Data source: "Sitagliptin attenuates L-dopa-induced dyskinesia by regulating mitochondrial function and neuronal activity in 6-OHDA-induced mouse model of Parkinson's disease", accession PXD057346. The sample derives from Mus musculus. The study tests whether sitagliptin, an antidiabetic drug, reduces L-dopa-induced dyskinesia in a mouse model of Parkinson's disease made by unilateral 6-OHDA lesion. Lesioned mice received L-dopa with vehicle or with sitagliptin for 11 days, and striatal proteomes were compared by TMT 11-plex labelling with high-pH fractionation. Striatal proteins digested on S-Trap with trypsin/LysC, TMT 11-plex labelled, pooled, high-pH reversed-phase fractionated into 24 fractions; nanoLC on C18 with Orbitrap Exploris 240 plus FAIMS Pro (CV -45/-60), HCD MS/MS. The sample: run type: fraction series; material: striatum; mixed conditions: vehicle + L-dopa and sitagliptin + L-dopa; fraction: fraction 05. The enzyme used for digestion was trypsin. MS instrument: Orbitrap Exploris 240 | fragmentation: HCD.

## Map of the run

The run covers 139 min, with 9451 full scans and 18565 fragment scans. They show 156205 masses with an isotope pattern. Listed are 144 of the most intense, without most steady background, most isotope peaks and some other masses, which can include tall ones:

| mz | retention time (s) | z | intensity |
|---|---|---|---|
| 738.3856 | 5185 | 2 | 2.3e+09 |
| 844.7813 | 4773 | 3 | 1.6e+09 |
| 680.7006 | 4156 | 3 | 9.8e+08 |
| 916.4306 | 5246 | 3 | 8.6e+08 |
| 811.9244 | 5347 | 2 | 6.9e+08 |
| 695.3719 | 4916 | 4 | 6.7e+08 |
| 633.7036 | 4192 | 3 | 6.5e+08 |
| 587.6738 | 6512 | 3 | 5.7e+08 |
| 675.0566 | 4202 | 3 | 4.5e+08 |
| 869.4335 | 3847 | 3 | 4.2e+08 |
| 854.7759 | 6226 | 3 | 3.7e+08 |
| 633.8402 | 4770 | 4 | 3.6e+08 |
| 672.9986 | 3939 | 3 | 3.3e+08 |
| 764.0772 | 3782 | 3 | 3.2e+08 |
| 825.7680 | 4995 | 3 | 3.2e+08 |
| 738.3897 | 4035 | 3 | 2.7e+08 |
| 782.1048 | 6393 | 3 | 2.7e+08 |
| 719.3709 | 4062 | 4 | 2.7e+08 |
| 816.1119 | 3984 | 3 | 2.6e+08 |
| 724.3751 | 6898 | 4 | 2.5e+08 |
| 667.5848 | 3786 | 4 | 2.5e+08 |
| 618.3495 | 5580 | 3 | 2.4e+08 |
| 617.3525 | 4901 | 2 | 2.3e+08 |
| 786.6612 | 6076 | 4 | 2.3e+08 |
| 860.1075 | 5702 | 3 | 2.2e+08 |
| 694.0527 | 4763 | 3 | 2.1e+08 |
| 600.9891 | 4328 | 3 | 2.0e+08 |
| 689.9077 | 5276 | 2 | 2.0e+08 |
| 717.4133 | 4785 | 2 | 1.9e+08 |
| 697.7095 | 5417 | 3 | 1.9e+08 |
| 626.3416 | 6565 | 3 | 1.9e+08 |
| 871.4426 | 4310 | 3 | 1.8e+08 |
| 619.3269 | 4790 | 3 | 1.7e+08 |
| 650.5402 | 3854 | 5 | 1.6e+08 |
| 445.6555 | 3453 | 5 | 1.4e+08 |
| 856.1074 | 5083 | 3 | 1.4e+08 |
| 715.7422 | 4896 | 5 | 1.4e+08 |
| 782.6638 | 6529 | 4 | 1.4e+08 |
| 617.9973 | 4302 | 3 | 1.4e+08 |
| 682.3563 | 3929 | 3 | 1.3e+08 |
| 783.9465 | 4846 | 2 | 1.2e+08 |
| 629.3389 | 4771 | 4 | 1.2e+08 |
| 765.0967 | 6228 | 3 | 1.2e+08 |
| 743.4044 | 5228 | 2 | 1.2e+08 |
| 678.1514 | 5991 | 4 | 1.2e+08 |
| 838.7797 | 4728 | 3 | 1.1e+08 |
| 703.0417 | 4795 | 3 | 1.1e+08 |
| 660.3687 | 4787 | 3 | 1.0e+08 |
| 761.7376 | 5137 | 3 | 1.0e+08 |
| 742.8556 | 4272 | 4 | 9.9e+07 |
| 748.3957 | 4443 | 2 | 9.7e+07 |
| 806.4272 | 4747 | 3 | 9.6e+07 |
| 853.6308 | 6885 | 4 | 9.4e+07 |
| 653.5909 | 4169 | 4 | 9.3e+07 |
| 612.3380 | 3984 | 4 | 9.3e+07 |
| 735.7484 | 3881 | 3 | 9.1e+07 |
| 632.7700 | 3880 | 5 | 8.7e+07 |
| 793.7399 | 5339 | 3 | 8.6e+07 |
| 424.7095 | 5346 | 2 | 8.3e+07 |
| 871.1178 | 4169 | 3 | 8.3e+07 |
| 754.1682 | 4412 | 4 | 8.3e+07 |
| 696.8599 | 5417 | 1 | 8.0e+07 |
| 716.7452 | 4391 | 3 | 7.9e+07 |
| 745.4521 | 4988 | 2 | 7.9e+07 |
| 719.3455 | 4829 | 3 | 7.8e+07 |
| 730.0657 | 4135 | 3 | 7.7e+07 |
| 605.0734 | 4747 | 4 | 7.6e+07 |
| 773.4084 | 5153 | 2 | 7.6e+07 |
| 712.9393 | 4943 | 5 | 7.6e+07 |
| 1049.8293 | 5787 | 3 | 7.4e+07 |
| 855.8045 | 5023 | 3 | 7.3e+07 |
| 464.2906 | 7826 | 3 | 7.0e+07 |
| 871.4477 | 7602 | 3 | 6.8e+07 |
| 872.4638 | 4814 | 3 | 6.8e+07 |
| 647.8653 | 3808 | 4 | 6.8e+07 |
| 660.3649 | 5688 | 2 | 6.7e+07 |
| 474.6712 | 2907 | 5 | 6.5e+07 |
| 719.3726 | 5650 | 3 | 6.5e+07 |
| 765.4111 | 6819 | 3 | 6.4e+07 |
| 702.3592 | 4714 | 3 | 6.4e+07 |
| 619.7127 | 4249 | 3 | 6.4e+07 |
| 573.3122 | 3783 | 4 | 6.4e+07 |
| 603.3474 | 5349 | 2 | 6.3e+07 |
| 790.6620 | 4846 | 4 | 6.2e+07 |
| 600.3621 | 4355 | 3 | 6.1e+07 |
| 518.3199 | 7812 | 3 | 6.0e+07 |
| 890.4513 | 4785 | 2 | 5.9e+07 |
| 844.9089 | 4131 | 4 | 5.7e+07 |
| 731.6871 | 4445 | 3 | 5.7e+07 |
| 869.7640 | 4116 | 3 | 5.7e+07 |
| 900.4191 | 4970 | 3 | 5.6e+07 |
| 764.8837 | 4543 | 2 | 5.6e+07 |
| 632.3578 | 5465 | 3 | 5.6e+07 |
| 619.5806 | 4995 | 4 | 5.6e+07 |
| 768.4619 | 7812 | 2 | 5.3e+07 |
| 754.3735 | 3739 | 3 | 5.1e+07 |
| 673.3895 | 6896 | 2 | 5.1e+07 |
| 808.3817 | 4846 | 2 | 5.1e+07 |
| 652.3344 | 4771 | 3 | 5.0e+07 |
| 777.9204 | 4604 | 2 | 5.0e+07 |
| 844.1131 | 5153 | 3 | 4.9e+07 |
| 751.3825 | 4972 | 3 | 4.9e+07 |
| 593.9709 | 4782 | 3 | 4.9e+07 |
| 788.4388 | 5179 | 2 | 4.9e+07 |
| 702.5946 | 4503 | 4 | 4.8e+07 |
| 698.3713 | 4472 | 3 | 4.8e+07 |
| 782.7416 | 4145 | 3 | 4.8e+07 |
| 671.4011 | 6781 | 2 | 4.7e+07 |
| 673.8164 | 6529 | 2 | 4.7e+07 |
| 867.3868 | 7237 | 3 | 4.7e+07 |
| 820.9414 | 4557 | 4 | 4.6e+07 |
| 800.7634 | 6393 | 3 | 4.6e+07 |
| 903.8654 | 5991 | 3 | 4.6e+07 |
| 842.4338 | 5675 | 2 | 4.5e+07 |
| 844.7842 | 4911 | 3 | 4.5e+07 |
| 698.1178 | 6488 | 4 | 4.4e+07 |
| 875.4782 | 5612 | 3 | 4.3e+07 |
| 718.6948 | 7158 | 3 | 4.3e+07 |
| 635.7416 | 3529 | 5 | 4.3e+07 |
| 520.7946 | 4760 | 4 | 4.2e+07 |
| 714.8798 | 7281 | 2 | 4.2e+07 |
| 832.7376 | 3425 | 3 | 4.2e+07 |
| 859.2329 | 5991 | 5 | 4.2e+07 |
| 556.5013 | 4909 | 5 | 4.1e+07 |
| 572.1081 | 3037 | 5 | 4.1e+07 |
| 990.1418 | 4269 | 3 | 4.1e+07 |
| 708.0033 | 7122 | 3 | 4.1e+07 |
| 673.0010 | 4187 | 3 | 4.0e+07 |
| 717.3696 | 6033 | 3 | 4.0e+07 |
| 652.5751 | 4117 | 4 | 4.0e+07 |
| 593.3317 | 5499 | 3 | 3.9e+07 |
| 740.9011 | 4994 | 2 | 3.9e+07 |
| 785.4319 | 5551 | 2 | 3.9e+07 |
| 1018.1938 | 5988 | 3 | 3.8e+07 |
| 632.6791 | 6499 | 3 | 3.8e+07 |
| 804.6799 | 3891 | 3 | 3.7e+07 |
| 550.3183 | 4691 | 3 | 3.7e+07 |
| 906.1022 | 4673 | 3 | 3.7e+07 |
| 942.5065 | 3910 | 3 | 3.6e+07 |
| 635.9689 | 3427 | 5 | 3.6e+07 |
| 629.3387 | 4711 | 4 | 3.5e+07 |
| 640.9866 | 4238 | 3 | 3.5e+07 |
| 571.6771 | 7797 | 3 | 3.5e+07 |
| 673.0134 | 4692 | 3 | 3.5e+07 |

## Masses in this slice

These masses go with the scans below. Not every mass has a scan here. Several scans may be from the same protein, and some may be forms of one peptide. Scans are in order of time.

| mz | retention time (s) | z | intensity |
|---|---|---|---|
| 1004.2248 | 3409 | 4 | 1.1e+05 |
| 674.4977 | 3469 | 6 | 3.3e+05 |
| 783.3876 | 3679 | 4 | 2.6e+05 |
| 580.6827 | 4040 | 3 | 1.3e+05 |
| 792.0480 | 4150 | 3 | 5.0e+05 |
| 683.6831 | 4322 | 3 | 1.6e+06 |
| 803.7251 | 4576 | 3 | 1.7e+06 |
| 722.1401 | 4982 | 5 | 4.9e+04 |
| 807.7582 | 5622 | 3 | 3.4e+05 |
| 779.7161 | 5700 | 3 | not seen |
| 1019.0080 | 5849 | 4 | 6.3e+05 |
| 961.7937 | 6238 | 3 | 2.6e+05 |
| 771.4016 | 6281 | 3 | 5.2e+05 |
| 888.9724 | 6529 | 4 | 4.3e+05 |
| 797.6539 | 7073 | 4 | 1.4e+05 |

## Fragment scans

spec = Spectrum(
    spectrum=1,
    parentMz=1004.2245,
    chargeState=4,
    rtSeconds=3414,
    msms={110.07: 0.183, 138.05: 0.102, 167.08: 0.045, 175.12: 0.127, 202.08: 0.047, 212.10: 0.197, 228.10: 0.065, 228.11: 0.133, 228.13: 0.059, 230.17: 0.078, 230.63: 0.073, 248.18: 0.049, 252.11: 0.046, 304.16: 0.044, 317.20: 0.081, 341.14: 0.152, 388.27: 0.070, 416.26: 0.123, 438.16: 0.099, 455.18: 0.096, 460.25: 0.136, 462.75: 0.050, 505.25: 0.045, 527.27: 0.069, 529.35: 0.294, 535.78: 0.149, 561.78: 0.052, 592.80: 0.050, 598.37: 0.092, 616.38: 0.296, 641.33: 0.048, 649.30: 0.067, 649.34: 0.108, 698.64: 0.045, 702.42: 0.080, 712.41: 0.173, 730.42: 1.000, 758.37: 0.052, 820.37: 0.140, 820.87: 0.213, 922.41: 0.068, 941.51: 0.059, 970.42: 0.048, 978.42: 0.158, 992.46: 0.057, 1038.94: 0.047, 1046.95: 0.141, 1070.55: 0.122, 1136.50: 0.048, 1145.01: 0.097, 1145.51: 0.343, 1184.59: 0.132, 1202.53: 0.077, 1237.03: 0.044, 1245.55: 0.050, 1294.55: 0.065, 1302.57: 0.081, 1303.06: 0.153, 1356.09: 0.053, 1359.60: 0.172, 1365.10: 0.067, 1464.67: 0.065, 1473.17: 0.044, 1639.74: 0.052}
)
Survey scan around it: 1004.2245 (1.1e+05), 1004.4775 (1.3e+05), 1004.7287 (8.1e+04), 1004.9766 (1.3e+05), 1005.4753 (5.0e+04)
Candidate: (+229.16)-SVISNPNENLINSNPVHNSDSANTEQAYLSDRER, probability 0.99
Fragment assignments:
ion	m/z
b5	730.42
b4	616.38
b3	529.35
y14^2+ 13C	820.87
NP internal	212.10
imm H	110.07
b5-H2O	712.41
y17^2+	978.42
y23^2+ 13C	1303.06
PNE internal	341.14
y18^2+	1046.95
y14^2+	820.37
y3	460.25
b9	1184.59
y1	175.12
b2	416.26
b8	1070.55
y20^2+	1145.01
NPNE internal	455.18
b4-H2O	598.37
y23^2+	1302.57
b1	317.20
a5	702.42
tag ion	230.17
y3^2+	230.63
a2	388.27
b7	941.51
NL internal	228.13
y8-NH3	992.46
y14	1639.74
y6-NH3	758.37
y22^2+	1245.55
y20-NH3^2+	1136.50
SN internal	202.08
HN internal	252.11
y8^2+	505.25
y2	304.16
y22-NH3^2+	1237.03

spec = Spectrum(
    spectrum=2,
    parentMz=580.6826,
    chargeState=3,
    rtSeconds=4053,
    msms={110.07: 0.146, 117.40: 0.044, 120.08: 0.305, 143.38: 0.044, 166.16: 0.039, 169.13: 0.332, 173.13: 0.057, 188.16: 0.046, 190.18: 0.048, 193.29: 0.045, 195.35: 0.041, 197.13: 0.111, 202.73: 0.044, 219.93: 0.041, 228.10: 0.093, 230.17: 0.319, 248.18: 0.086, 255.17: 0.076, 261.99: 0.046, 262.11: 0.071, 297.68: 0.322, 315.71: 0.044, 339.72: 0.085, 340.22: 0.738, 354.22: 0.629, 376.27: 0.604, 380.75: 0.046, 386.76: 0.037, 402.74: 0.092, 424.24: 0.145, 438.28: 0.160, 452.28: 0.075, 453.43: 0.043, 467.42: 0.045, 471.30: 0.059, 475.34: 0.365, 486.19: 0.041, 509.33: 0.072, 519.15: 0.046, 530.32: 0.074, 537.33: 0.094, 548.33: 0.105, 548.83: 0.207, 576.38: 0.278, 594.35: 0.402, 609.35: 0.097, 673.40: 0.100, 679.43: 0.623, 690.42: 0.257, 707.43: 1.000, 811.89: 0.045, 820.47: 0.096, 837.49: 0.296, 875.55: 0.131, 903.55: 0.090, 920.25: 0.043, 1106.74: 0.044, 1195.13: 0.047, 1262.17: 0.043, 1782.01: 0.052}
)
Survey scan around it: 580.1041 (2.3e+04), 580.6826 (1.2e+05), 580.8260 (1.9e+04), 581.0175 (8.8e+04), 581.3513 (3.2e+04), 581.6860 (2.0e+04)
Candidate: (+229.16)-H(+57.02)LGLPVFNTVK(+229.16), probability 0.90
Fragment assignments:
ion	m/z
b4	707.43
b4^2+	354.22
a4	679.43
y1	376.27
b3	594.35
y2	475.34
PV-CO internal	169.13
b3^2+	297.68
tag ion	230.17
imm F	120.08
y5	837.49
y3	576.38
y4	690.42
imm H	110.07
b1	424.24
a6	875.55
PV internal	197.13
y4-NH3	673.40
y5-NH3	820.47
b2	537.33
b5^2+	402.74
b6	903.55
b6^2+	452.28
a2	509.33
FN internal	262.11

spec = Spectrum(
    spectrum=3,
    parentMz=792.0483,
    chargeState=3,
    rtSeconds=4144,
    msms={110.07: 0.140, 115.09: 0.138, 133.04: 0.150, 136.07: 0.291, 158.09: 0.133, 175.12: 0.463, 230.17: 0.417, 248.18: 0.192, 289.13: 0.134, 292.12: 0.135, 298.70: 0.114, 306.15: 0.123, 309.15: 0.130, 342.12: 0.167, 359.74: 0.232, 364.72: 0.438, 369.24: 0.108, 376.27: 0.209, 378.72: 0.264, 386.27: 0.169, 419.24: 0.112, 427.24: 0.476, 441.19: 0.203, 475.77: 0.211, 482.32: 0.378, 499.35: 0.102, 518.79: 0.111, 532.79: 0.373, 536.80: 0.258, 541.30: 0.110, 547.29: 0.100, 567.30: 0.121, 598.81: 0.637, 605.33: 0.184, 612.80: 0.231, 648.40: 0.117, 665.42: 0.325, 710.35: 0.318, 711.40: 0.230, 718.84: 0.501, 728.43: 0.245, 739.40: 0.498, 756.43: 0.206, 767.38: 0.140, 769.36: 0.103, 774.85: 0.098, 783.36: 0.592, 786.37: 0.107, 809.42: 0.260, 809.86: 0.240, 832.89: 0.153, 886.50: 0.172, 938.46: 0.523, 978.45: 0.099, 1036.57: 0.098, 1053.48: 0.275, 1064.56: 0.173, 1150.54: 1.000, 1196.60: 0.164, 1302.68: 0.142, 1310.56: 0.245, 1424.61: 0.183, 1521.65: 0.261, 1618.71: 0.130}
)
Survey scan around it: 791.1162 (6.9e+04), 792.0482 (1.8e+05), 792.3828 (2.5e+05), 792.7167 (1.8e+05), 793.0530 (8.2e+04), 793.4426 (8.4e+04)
Candidate: (+229.16)-RLPC(+57.02)PPNC(+57.02)PDEVYQLMR, probability 0.99
Fragment assignments:
ion	m/z
y9	1150.54
b11^2+	783.36
y7	938.46
b10^2+	718.84
b4-NH3	739.40
b5^2+	427.24
y1	175.12
tag ion	230.17
b2-NH3	482.32
b7^2+	532.79
y5	710.35
imm Y	136.07
y8	1053.48
b4^2+	378.72
y12	1521.65
y6	809.42
y10	1310.56
a4	728.43
y13^2+	809.86
b8^2+	612.80
b6^2+	475.77
b4	756.43
y11	1424.61
b7	1064.56
b1	386.27
PDE internal	342.12
b12^2+	832.89
imm C(cam)	133.04
YQ internal	292.12
y2-NH3	289.13
y1-NH3	158.09
PPN internal	309.15
y13	1618.71
y2	306.15
b3^2+	298.70
y3	419.24
precursor-NH3^3+	786.37
b2	499.35
y4	547.29
b14^2+	978.45
a7	1036.57
b11-NH3^2+	774.85

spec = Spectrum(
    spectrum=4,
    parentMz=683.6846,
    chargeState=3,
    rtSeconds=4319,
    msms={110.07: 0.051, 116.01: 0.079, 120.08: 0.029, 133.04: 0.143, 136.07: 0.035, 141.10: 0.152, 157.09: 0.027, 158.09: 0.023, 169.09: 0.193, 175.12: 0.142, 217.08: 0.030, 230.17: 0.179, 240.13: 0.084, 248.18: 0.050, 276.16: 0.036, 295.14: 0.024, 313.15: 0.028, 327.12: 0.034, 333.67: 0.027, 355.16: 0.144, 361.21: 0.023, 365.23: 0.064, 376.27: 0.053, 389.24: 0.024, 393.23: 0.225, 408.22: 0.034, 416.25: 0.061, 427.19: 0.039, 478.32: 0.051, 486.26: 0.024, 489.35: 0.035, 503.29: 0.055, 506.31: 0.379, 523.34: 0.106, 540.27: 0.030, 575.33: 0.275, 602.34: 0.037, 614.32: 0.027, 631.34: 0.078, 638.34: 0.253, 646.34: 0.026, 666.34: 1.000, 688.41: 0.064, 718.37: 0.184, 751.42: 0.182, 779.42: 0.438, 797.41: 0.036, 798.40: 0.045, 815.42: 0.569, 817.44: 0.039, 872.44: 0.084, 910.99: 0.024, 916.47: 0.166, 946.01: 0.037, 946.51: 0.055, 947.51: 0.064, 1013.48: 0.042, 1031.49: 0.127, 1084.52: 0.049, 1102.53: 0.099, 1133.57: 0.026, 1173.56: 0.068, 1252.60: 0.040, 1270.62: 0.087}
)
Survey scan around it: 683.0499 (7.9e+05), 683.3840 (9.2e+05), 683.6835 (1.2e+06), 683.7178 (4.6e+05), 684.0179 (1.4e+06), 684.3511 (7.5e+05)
Candidate: (+229.16)-YLC(+57.02)IPAADTPSQNLTR, probability 0.99
Fragment assignments:
ion	m/z
b3	666.34
y7	815.42
b4	779.42
b2	506.31
a3	638.34
b1	393.23
PA internal	169.09
y6	718.37
a4	751.42
tag ion	230.17
y8	916.47
PA-CO internal	141.10
PAAD internal	355.16
imm C(cam)	133.04
y1	175.12
y9	1031.49
y10	1102.53
y12	1270.62
PAA internal	240.13
y5	631.34
y11	1173.56
a1	365.23
b6	947.51
y4	503.29
a2	478.32
y10-H2O	1084.52
y7-NH3	798.40
y9-H2O	1013.48
y12-H2O	1252.60
PSQN internal	427.19
y7-H2O	797.41
y2	276.16
imm Y	136.07
y7^2+	408.22
DT internal	217.08
PSQNL internal	540.27
PSQ internal	313.15
y5-NH3	614.32
b8	1133.57
y4-NH3	486.26
y3	389.24
PSQ-H2O internal	295.14
y1-NH3	158.09

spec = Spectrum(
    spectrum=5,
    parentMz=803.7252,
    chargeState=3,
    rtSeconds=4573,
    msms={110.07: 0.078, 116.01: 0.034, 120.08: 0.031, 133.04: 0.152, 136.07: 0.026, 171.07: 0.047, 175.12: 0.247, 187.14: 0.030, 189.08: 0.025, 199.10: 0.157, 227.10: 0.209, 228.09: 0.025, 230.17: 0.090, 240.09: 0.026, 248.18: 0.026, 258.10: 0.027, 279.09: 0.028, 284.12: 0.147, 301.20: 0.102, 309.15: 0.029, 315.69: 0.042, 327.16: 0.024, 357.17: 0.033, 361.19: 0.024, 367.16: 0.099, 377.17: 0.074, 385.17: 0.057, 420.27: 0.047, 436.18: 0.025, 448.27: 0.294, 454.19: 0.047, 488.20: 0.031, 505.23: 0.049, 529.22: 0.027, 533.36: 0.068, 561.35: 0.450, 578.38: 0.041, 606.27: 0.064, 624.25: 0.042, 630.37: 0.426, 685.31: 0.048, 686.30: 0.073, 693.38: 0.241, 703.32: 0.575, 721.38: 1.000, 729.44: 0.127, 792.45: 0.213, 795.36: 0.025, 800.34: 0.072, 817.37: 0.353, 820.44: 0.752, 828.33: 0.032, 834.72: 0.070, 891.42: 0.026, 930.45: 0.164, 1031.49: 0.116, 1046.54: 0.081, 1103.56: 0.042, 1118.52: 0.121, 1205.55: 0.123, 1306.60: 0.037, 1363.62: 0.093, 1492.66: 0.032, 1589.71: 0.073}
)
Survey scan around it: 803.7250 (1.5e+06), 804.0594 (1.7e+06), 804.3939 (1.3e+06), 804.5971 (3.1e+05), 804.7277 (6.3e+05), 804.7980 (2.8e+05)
Candidate: (+229.16)-AFLC(+57.02)VPEGTSSTLNPTQSDR, probability 0.99
Fragment assignments:
ion	m/z
b4	721.38
b5	820.44
y6	703.32
b3	561.35
y7	817.37
b2	448.27
y1	175.12
a4	693.38
a5	792.45
PE internal	227.10
y8	930.45
PT internal	199.10
imm C(cam)	133.04
PEG internal	284.12
y11	1205.55
y10	1118.52
y9	1031.49
b1	301.20
y13	1363.62
tag ion	230.17
b7	1046.54
y3	377.17
y6-NH3	686.30
y15	1589.71
y7-NH3	800.34
a3	533.36
y5	606.27
PEGT internal	385.17
y4	505.23
y6-H2O	685.31
TS-H2O internal	171.07
a2	420.27
b8	1103.56
y12	1306.60
y14	1492.66
y4-NH3	488.20
imm F	120.08
PTQ-H2O internal	309.15
PTQSD internal	529.22
y15^2+	795.36
TS internal	189.08
PTQ internal	327.16

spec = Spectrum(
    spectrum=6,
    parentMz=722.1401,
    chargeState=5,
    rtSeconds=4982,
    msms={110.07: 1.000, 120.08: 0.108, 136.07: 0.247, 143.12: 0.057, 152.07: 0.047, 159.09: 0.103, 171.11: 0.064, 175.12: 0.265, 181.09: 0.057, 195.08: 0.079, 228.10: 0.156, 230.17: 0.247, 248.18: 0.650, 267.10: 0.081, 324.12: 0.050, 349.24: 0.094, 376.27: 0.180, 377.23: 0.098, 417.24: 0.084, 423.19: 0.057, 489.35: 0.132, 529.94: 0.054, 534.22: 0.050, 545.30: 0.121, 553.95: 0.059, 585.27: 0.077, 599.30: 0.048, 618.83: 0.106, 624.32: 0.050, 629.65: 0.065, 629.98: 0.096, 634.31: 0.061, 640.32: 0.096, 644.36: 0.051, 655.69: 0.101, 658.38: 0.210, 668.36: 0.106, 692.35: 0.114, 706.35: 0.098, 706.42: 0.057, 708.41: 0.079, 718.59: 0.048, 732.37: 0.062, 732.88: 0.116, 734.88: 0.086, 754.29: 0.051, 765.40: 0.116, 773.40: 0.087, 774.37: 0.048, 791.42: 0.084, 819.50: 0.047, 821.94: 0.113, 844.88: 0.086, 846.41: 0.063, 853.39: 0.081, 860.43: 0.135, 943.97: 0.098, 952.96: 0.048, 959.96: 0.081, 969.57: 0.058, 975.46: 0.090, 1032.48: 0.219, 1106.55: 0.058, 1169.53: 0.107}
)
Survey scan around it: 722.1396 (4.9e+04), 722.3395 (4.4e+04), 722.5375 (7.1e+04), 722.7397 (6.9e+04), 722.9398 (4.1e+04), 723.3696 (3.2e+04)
Candidate: no confident match

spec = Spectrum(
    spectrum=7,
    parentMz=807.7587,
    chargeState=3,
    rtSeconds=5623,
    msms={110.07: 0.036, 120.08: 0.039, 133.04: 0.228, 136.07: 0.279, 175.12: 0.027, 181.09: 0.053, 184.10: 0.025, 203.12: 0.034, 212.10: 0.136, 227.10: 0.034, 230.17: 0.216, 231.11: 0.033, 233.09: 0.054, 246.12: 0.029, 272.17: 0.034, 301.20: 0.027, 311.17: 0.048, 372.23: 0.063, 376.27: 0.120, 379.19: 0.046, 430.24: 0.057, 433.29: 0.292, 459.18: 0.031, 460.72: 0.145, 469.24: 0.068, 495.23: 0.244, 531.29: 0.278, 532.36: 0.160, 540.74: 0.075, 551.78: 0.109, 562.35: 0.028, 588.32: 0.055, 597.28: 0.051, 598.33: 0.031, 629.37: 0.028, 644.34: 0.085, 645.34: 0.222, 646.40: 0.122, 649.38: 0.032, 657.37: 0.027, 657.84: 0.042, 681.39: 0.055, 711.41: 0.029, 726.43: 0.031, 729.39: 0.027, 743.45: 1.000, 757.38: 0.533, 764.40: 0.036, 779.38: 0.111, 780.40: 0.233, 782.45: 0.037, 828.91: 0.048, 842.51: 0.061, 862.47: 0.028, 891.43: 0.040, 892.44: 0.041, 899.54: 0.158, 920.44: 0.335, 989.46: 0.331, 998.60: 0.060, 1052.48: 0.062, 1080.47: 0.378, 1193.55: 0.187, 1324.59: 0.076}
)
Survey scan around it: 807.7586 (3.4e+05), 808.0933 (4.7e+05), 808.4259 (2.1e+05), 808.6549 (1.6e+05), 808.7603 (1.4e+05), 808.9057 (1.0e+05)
Candidate: (+229.16)-AETPEYC(+57.02)IMVVGVPNVGK(+229.16), probability 0.99
Fragment assignments:
ion	m/z
y5	743.45
b5	757.38
b7	1080.47
b6	920.44
y2	433.29
imm Y	136.07
b3	531.29
imm C(cam)	133.04
tag ion	230.17
b8	1193.55
y3	532.36
y7	899.54
PN internal	212.10
y4	646.40
y1	376.27
b9	1324.59
y5^2+	372.23
a7	1052.48
y6	842.51
y8	998.60
b2	430.24
VPN internal	311.17
a6	892.44
PE internal	227.10
MV-CO internal	203.12
MV internal	231.11
y5-NH3	726.43
y4-NH3	629.37
b1	301.20
a5	729.39
PN-CO internal	184.10

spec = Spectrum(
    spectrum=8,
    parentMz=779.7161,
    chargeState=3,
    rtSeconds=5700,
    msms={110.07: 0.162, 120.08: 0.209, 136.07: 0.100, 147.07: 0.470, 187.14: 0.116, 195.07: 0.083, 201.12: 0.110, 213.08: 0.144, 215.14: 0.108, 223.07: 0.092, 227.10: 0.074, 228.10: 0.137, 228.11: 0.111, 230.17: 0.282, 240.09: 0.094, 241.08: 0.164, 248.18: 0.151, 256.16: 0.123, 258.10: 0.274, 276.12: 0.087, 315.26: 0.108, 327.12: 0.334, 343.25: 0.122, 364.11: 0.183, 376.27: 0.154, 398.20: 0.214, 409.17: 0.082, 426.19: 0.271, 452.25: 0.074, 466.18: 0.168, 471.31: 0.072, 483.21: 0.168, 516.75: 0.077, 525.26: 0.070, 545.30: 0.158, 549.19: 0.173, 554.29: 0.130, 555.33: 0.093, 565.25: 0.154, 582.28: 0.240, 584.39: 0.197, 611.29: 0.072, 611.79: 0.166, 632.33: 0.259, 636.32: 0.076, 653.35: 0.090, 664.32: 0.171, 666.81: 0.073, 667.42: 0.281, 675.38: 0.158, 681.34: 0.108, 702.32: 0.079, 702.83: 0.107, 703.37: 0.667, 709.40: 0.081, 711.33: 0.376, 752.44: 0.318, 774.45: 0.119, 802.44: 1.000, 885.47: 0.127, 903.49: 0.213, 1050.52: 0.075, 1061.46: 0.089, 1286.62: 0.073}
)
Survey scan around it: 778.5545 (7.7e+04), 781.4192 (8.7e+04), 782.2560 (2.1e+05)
Candidate: (+229.16)-ISDSAVTM(+15.99)DGQAVEVVTLEQ, probability 0.90
Fragment assignments:
ion	m/z
b6	802.44
b5	703.37
y1	147.07
tag ion	230.17
y2-H2O	258.10
b4	632.33
b7	903.49
TM(+15.99)D internal	364.11
a5	675.38
b3	545.30
b7-H2O	885.47
b1	343.25
a6	774.45
a1	315.26
y2	276.12
b8	1050.52
b11-CH4SO	1286.62

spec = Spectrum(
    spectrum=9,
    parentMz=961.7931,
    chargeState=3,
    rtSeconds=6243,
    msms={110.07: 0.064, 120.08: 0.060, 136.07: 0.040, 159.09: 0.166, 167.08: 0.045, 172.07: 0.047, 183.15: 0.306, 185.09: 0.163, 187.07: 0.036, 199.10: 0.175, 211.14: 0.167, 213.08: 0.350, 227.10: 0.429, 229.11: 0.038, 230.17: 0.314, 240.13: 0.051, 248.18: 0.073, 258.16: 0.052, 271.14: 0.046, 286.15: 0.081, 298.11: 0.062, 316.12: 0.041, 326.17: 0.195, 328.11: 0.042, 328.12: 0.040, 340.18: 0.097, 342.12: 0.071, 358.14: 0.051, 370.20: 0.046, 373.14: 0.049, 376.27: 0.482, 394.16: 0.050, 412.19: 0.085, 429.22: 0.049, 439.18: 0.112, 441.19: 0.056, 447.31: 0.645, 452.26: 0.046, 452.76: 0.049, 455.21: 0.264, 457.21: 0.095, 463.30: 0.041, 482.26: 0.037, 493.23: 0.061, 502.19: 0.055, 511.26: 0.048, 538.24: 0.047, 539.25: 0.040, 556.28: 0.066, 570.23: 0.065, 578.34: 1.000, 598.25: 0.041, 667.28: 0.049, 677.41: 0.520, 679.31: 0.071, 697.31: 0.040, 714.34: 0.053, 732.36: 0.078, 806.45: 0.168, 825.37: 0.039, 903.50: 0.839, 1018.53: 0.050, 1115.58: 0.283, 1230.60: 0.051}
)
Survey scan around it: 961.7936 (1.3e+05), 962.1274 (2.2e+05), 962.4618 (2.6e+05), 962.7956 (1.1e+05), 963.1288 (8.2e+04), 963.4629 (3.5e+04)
Candidate: VWGNVGTVEWADPIEDPDPEVMAK(+229.16), probability 0.99
Fragment assignments:
ion	m/z
y3	578.34
y6	903.50
y2	447.31
y4	677.41
y1	376.27
PE internal	227.10
DP internal	213.08
tag ion	230.17
PI-CO internal	183.15
y8	1115.58
DPIE internal	455.21
DPI internal	326.17
PE-CO internal	199.10
y5	806.45
PI internal	211.14
imm W	159.09
DP-CO internal	185.09
PDPE internal	439.18
PIE internal	340.18
b4	457.21
b2	286.15
EDP internal	342.12
b5	556.28
EW-H2O internal	298.11
DPEV internal	441.19
EWAD internal	502.19
b7	714.34
a2	258.16
y9	1230.60
WGN internal	358.14
y7	1018.53
y6^2+ 13C	452.76
a4	429.22
WAD internal	373.14
PIEDPD internal	667.28
GN internal	172.07
PDPEV internal	538.24
y6^2+	452.26
GNV internal	271.14
DPD internal	328.11
EW internal	316.12
b7-NH3	697.31
b5-NH3	539.25
VE internal	229.11
AD internal	187.07

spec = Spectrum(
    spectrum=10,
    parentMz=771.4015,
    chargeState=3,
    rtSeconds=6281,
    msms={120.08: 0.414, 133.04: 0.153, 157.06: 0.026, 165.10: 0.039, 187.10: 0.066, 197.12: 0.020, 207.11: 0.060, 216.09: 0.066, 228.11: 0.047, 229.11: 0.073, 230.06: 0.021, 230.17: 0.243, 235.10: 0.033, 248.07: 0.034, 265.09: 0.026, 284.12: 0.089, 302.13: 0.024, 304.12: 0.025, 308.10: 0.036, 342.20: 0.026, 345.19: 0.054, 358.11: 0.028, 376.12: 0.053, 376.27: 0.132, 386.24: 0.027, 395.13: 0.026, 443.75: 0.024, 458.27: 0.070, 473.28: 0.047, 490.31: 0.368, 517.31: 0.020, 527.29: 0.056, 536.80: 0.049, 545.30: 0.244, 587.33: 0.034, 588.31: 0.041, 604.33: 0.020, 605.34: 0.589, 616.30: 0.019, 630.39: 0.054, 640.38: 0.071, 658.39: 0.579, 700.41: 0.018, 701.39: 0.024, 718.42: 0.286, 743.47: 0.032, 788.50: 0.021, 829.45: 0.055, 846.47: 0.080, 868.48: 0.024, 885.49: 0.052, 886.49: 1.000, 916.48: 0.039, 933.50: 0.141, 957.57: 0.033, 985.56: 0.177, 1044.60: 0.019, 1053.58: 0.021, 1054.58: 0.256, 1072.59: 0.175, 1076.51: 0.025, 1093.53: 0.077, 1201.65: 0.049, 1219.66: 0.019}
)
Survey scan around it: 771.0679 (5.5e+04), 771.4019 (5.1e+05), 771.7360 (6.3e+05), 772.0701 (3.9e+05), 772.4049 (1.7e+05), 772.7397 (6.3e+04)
Candidate: (+229.16)-DLSLLDVSFC(+57.02)SQIDNK(+229.16), probability 0.99
Fragment assignments:
ion	m/z
b6	886.49
y3	605.34
b4	658.39
imm F	120.08
y2	490.31
y4	718.42
b8-H2O	1054.58
b3	545.30
tag ion	230.17
b7	985.56
b8	1072.59
imm C(cam)	133.04
y6	933.50
y1	376.27
DVS-H2O internal	284.12
y5	846.47
y7	1093.53
LD internal	229.11
b4-H2O	640.38
b2	458.27
VS internal	187.10
SQ internal	216.09
SF-CO internal	207.11
b3-H2O	527.29
y5-NH3	829.45
b1	345.19
a4	630.39
C(+57.02)SQ internal	376.12
b9-H2O	1201.65
y2-NH3	473.28
y3-NH3	588.31
y6-NH3	916.48
FC(+57.02) internal	308.10
y3-H2O	587.33
C(+57.02)S internal	248.07
SF internal	235.10
a7	957.57
C(+57.02)SQ-H2O internal	358.11
LLD internal	342.20
SFC(+57.02) internal	395.13
y7-NH3	1076.51
DVS internal	302.13
b6-H2O	868.48
y4-NH3	701.39
C(+57.02)S-H2O internal	230.06
a3	517.31
b9	1219.66
a8	1044.60
y4-H2O	700.41

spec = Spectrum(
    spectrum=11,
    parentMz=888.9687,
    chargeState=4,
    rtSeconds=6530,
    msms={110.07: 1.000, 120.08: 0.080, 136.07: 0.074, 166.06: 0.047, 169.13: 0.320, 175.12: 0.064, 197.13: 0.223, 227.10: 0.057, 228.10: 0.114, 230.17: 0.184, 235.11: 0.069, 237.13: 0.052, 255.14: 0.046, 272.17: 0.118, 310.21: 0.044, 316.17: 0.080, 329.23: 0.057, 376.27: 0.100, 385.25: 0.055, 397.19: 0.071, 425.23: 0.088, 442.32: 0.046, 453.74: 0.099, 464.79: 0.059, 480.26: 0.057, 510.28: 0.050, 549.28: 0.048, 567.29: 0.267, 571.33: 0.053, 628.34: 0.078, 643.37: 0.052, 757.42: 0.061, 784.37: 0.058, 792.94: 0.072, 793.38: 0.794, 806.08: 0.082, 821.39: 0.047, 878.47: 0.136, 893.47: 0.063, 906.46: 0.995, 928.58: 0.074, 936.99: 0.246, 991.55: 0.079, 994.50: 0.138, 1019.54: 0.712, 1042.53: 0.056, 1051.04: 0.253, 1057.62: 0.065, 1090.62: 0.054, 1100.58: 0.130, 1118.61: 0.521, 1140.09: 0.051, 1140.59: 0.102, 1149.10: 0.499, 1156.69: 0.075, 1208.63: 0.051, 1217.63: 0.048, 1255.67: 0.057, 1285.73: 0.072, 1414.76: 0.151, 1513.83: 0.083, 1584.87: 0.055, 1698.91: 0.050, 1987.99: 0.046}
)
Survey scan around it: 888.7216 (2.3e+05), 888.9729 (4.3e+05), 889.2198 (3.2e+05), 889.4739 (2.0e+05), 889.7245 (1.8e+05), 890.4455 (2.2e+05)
Candidate: (+229.16)-SYSPELIVHPVLDSSNAVEEVEK(+229.16)WLPR as its M+1 isotope, probability 0.99
Fragment assignments:
ion	m/z
imm H	110.07
b6	906.46
b5	793.38
b7	1019.54
b8	1118.61
y18^2+	1149.10
PV-CO internal	169.13
b3	567.29
y16^2+	1051.04
y14^2+	936.99
PV internal	197.13
tag ion	230.17
y9	1414.76
y15^2+	994.50
a6	878.47
y17^2+	1100.58
y2	272.17
y18-NH3^2+	1140.59
PVLD internal	425.23
y10	1513.83
a7	991.55
b9^2+	628.34
y7	1156.69
imm Y	136.07
y5	928.58
y11^2+	792.94
y8	1285.73
HP internal	235.11
y6	1057.62
y1	175.12
y13^2+	893.47
y10^2+	757.42
y5^2+	464.79
b9	1255.67
PE internal	227.10
b2	480.26
y16-NH3^2+	1042.53
y3	385.25
y11	1584.87
a8	1090.62
y4	571.33
VH internal	237.13
y8^2+	643.37
y18-H2O^2+	1140.09
y19-H2O^2+	1208.63
y12	1698.91
y19^2+	1217.63
b3-H2O	549.28
y15	1987.99
y2-NH3	255.14
PVL internal	310.21

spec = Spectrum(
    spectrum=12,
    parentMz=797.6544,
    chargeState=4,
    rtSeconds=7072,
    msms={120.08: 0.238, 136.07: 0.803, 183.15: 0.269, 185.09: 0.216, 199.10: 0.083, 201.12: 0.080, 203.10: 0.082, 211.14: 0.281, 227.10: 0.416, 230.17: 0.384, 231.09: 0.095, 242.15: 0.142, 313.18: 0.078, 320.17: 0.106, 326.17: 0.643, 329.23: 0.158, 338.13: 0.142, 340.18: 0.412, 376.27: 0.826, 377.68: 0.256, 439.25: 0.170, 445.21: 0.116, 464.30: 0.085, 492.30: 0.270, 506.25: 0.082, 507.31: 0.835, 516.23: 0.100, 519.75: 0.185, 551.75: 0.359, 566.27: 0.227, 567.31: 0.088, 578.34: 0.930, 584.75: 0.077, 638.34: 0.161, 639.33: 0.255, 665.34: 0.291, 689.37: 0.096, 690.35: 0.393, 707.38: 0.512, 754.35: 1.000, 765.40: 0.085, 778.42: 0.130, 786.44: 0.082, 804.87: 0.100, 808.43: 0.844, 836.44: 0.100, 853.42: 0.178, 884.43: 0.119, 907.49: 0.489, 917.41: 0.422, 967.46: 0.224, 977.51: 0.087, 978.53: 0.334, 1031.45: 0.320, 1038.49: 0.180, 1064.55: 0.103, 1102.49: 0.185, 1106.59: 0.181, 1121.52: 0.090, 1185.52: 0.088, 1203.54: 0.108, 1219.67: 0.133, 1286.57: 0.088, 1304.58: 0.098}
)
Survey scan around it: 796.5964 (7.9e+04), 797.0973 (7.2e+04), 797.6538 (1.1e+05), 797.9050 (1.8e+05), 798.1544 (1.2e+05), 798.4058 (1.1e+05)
Candidate: (+229.16)-VYM(+15.99)DYNATTPLEPEVIQAVTEAMK(+229.16), probability 0.99
Fragment assignments:
ion	m/z
b4	754.35
y3	578.34
y5	808.43
y2	507.31
y1	376.27
imm Y	136.07
PEV internal	326.17
y4	707.38
y6	907.49
b5	917.41
EP internal	227.10
PLE internal	340.18
y4-NH3	690.35
tag ion	230.17
y7	978.53
b6	1031.45
PLEPEV internal	665.34
PL internal	211.14
b2	492.30
PL-CO internal	183.15
b3	639.33
PLEPE internal	566.27
b6-CH4SO	967.46
TT-H2O internal	185.09
b7	1102.49
y8	1106.59
b7-CH4SO	1038.49
b5-CH4SO	853.42
PEVI internal	439.25
PEVIQA internal	638.34
b1	329.23
IQ internal	242.15
y9	1219.67
b8	1203.54
b9	1304.58
y4-H2O	689.37
TE internal	231.09
PEVIQ internal	567.31
b9-H2O	1286.57
b8-H2O	1185.52
a2	464.30
TP internal	199.10
TT internal	203.10
VT internal	201.12
IQA internal	313.18

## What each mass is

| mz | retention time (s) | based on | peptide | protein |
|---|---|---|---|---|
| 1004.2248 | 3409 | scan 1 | (+229.16)-SVISNPNENLINSNPVHNSDSANTEQAYLSDRER | Btbd8 |
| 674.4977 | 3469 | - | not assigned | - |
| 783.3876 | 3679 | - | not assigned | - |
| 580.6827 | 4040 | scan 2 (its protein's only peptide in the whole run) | (+229.16)-H(+57.02)LGLPVFNTVK(+229.16) | Suclg1 (rests on one peptide) |
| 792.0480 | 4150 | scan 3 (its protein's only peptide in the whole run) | (+229.16)-RLPC(+57.02)PPNC(+57.02)PDEVYQLMR | Jak1 (rests on one peptide) |
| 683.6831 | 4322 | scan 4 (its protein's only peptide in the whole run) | (+229.16)-YLC(+57.02)IPAADTPSQNLTR | Dusp22 (rests on one peptide) |
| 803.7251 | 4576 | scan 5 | (+229.16)-AFLC(+57.02)VPEGTSSTLNPTQSDR | Btbd8 |
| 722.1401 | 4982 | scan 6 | not assigned | - |
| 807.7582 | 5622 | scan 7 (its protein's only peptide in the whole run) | (+229.16)-AETPEYC(+57.02)IMVVGVPNVGK(+229.16) | Mtg1 (rests on one peptide) |
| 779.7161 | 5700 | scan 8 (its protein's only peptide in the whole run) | (+229.16)-ISDSAVTM(+15.99)DGQAVEVVTLEQ | Nrf1 (rests on one peptide) |
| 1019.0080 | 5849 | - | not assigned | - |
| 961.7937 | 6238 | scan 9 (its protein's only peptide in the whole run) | VWGNVGTVEWADPIEDPDPEVMAK(+229.16) | Syncrip (rests on one peptide) |
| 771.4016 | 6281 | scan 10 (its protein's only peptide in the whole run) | (+229.16)-DLSLLDVSFC(+57.02)SQIDNK(+229.16) | Fbxl4 (rests on one peptide) |
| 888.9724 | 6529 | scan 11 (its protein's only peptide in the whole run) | (+229.16)-SYSPELIVHPVLDSSNAVEEVEK(+229.16)WLPR as its M+1 isotope | Naxd (rests on one peptide) |
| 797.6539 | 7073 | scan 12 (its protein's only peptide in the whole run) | (+229.16)-VYM(+15.99)DYNATTPLEPEVIQAVTEAMK(+229.16) | Scly (rests on one peptide) |

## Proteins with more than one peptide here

- Scans 1 and 5: 2 peptides of BTB/POZ domain-containing protein 8 (Btbd8, D3YUB6). These scans cover residues 1056-1089 and 1109-1128 of its 1751 residues.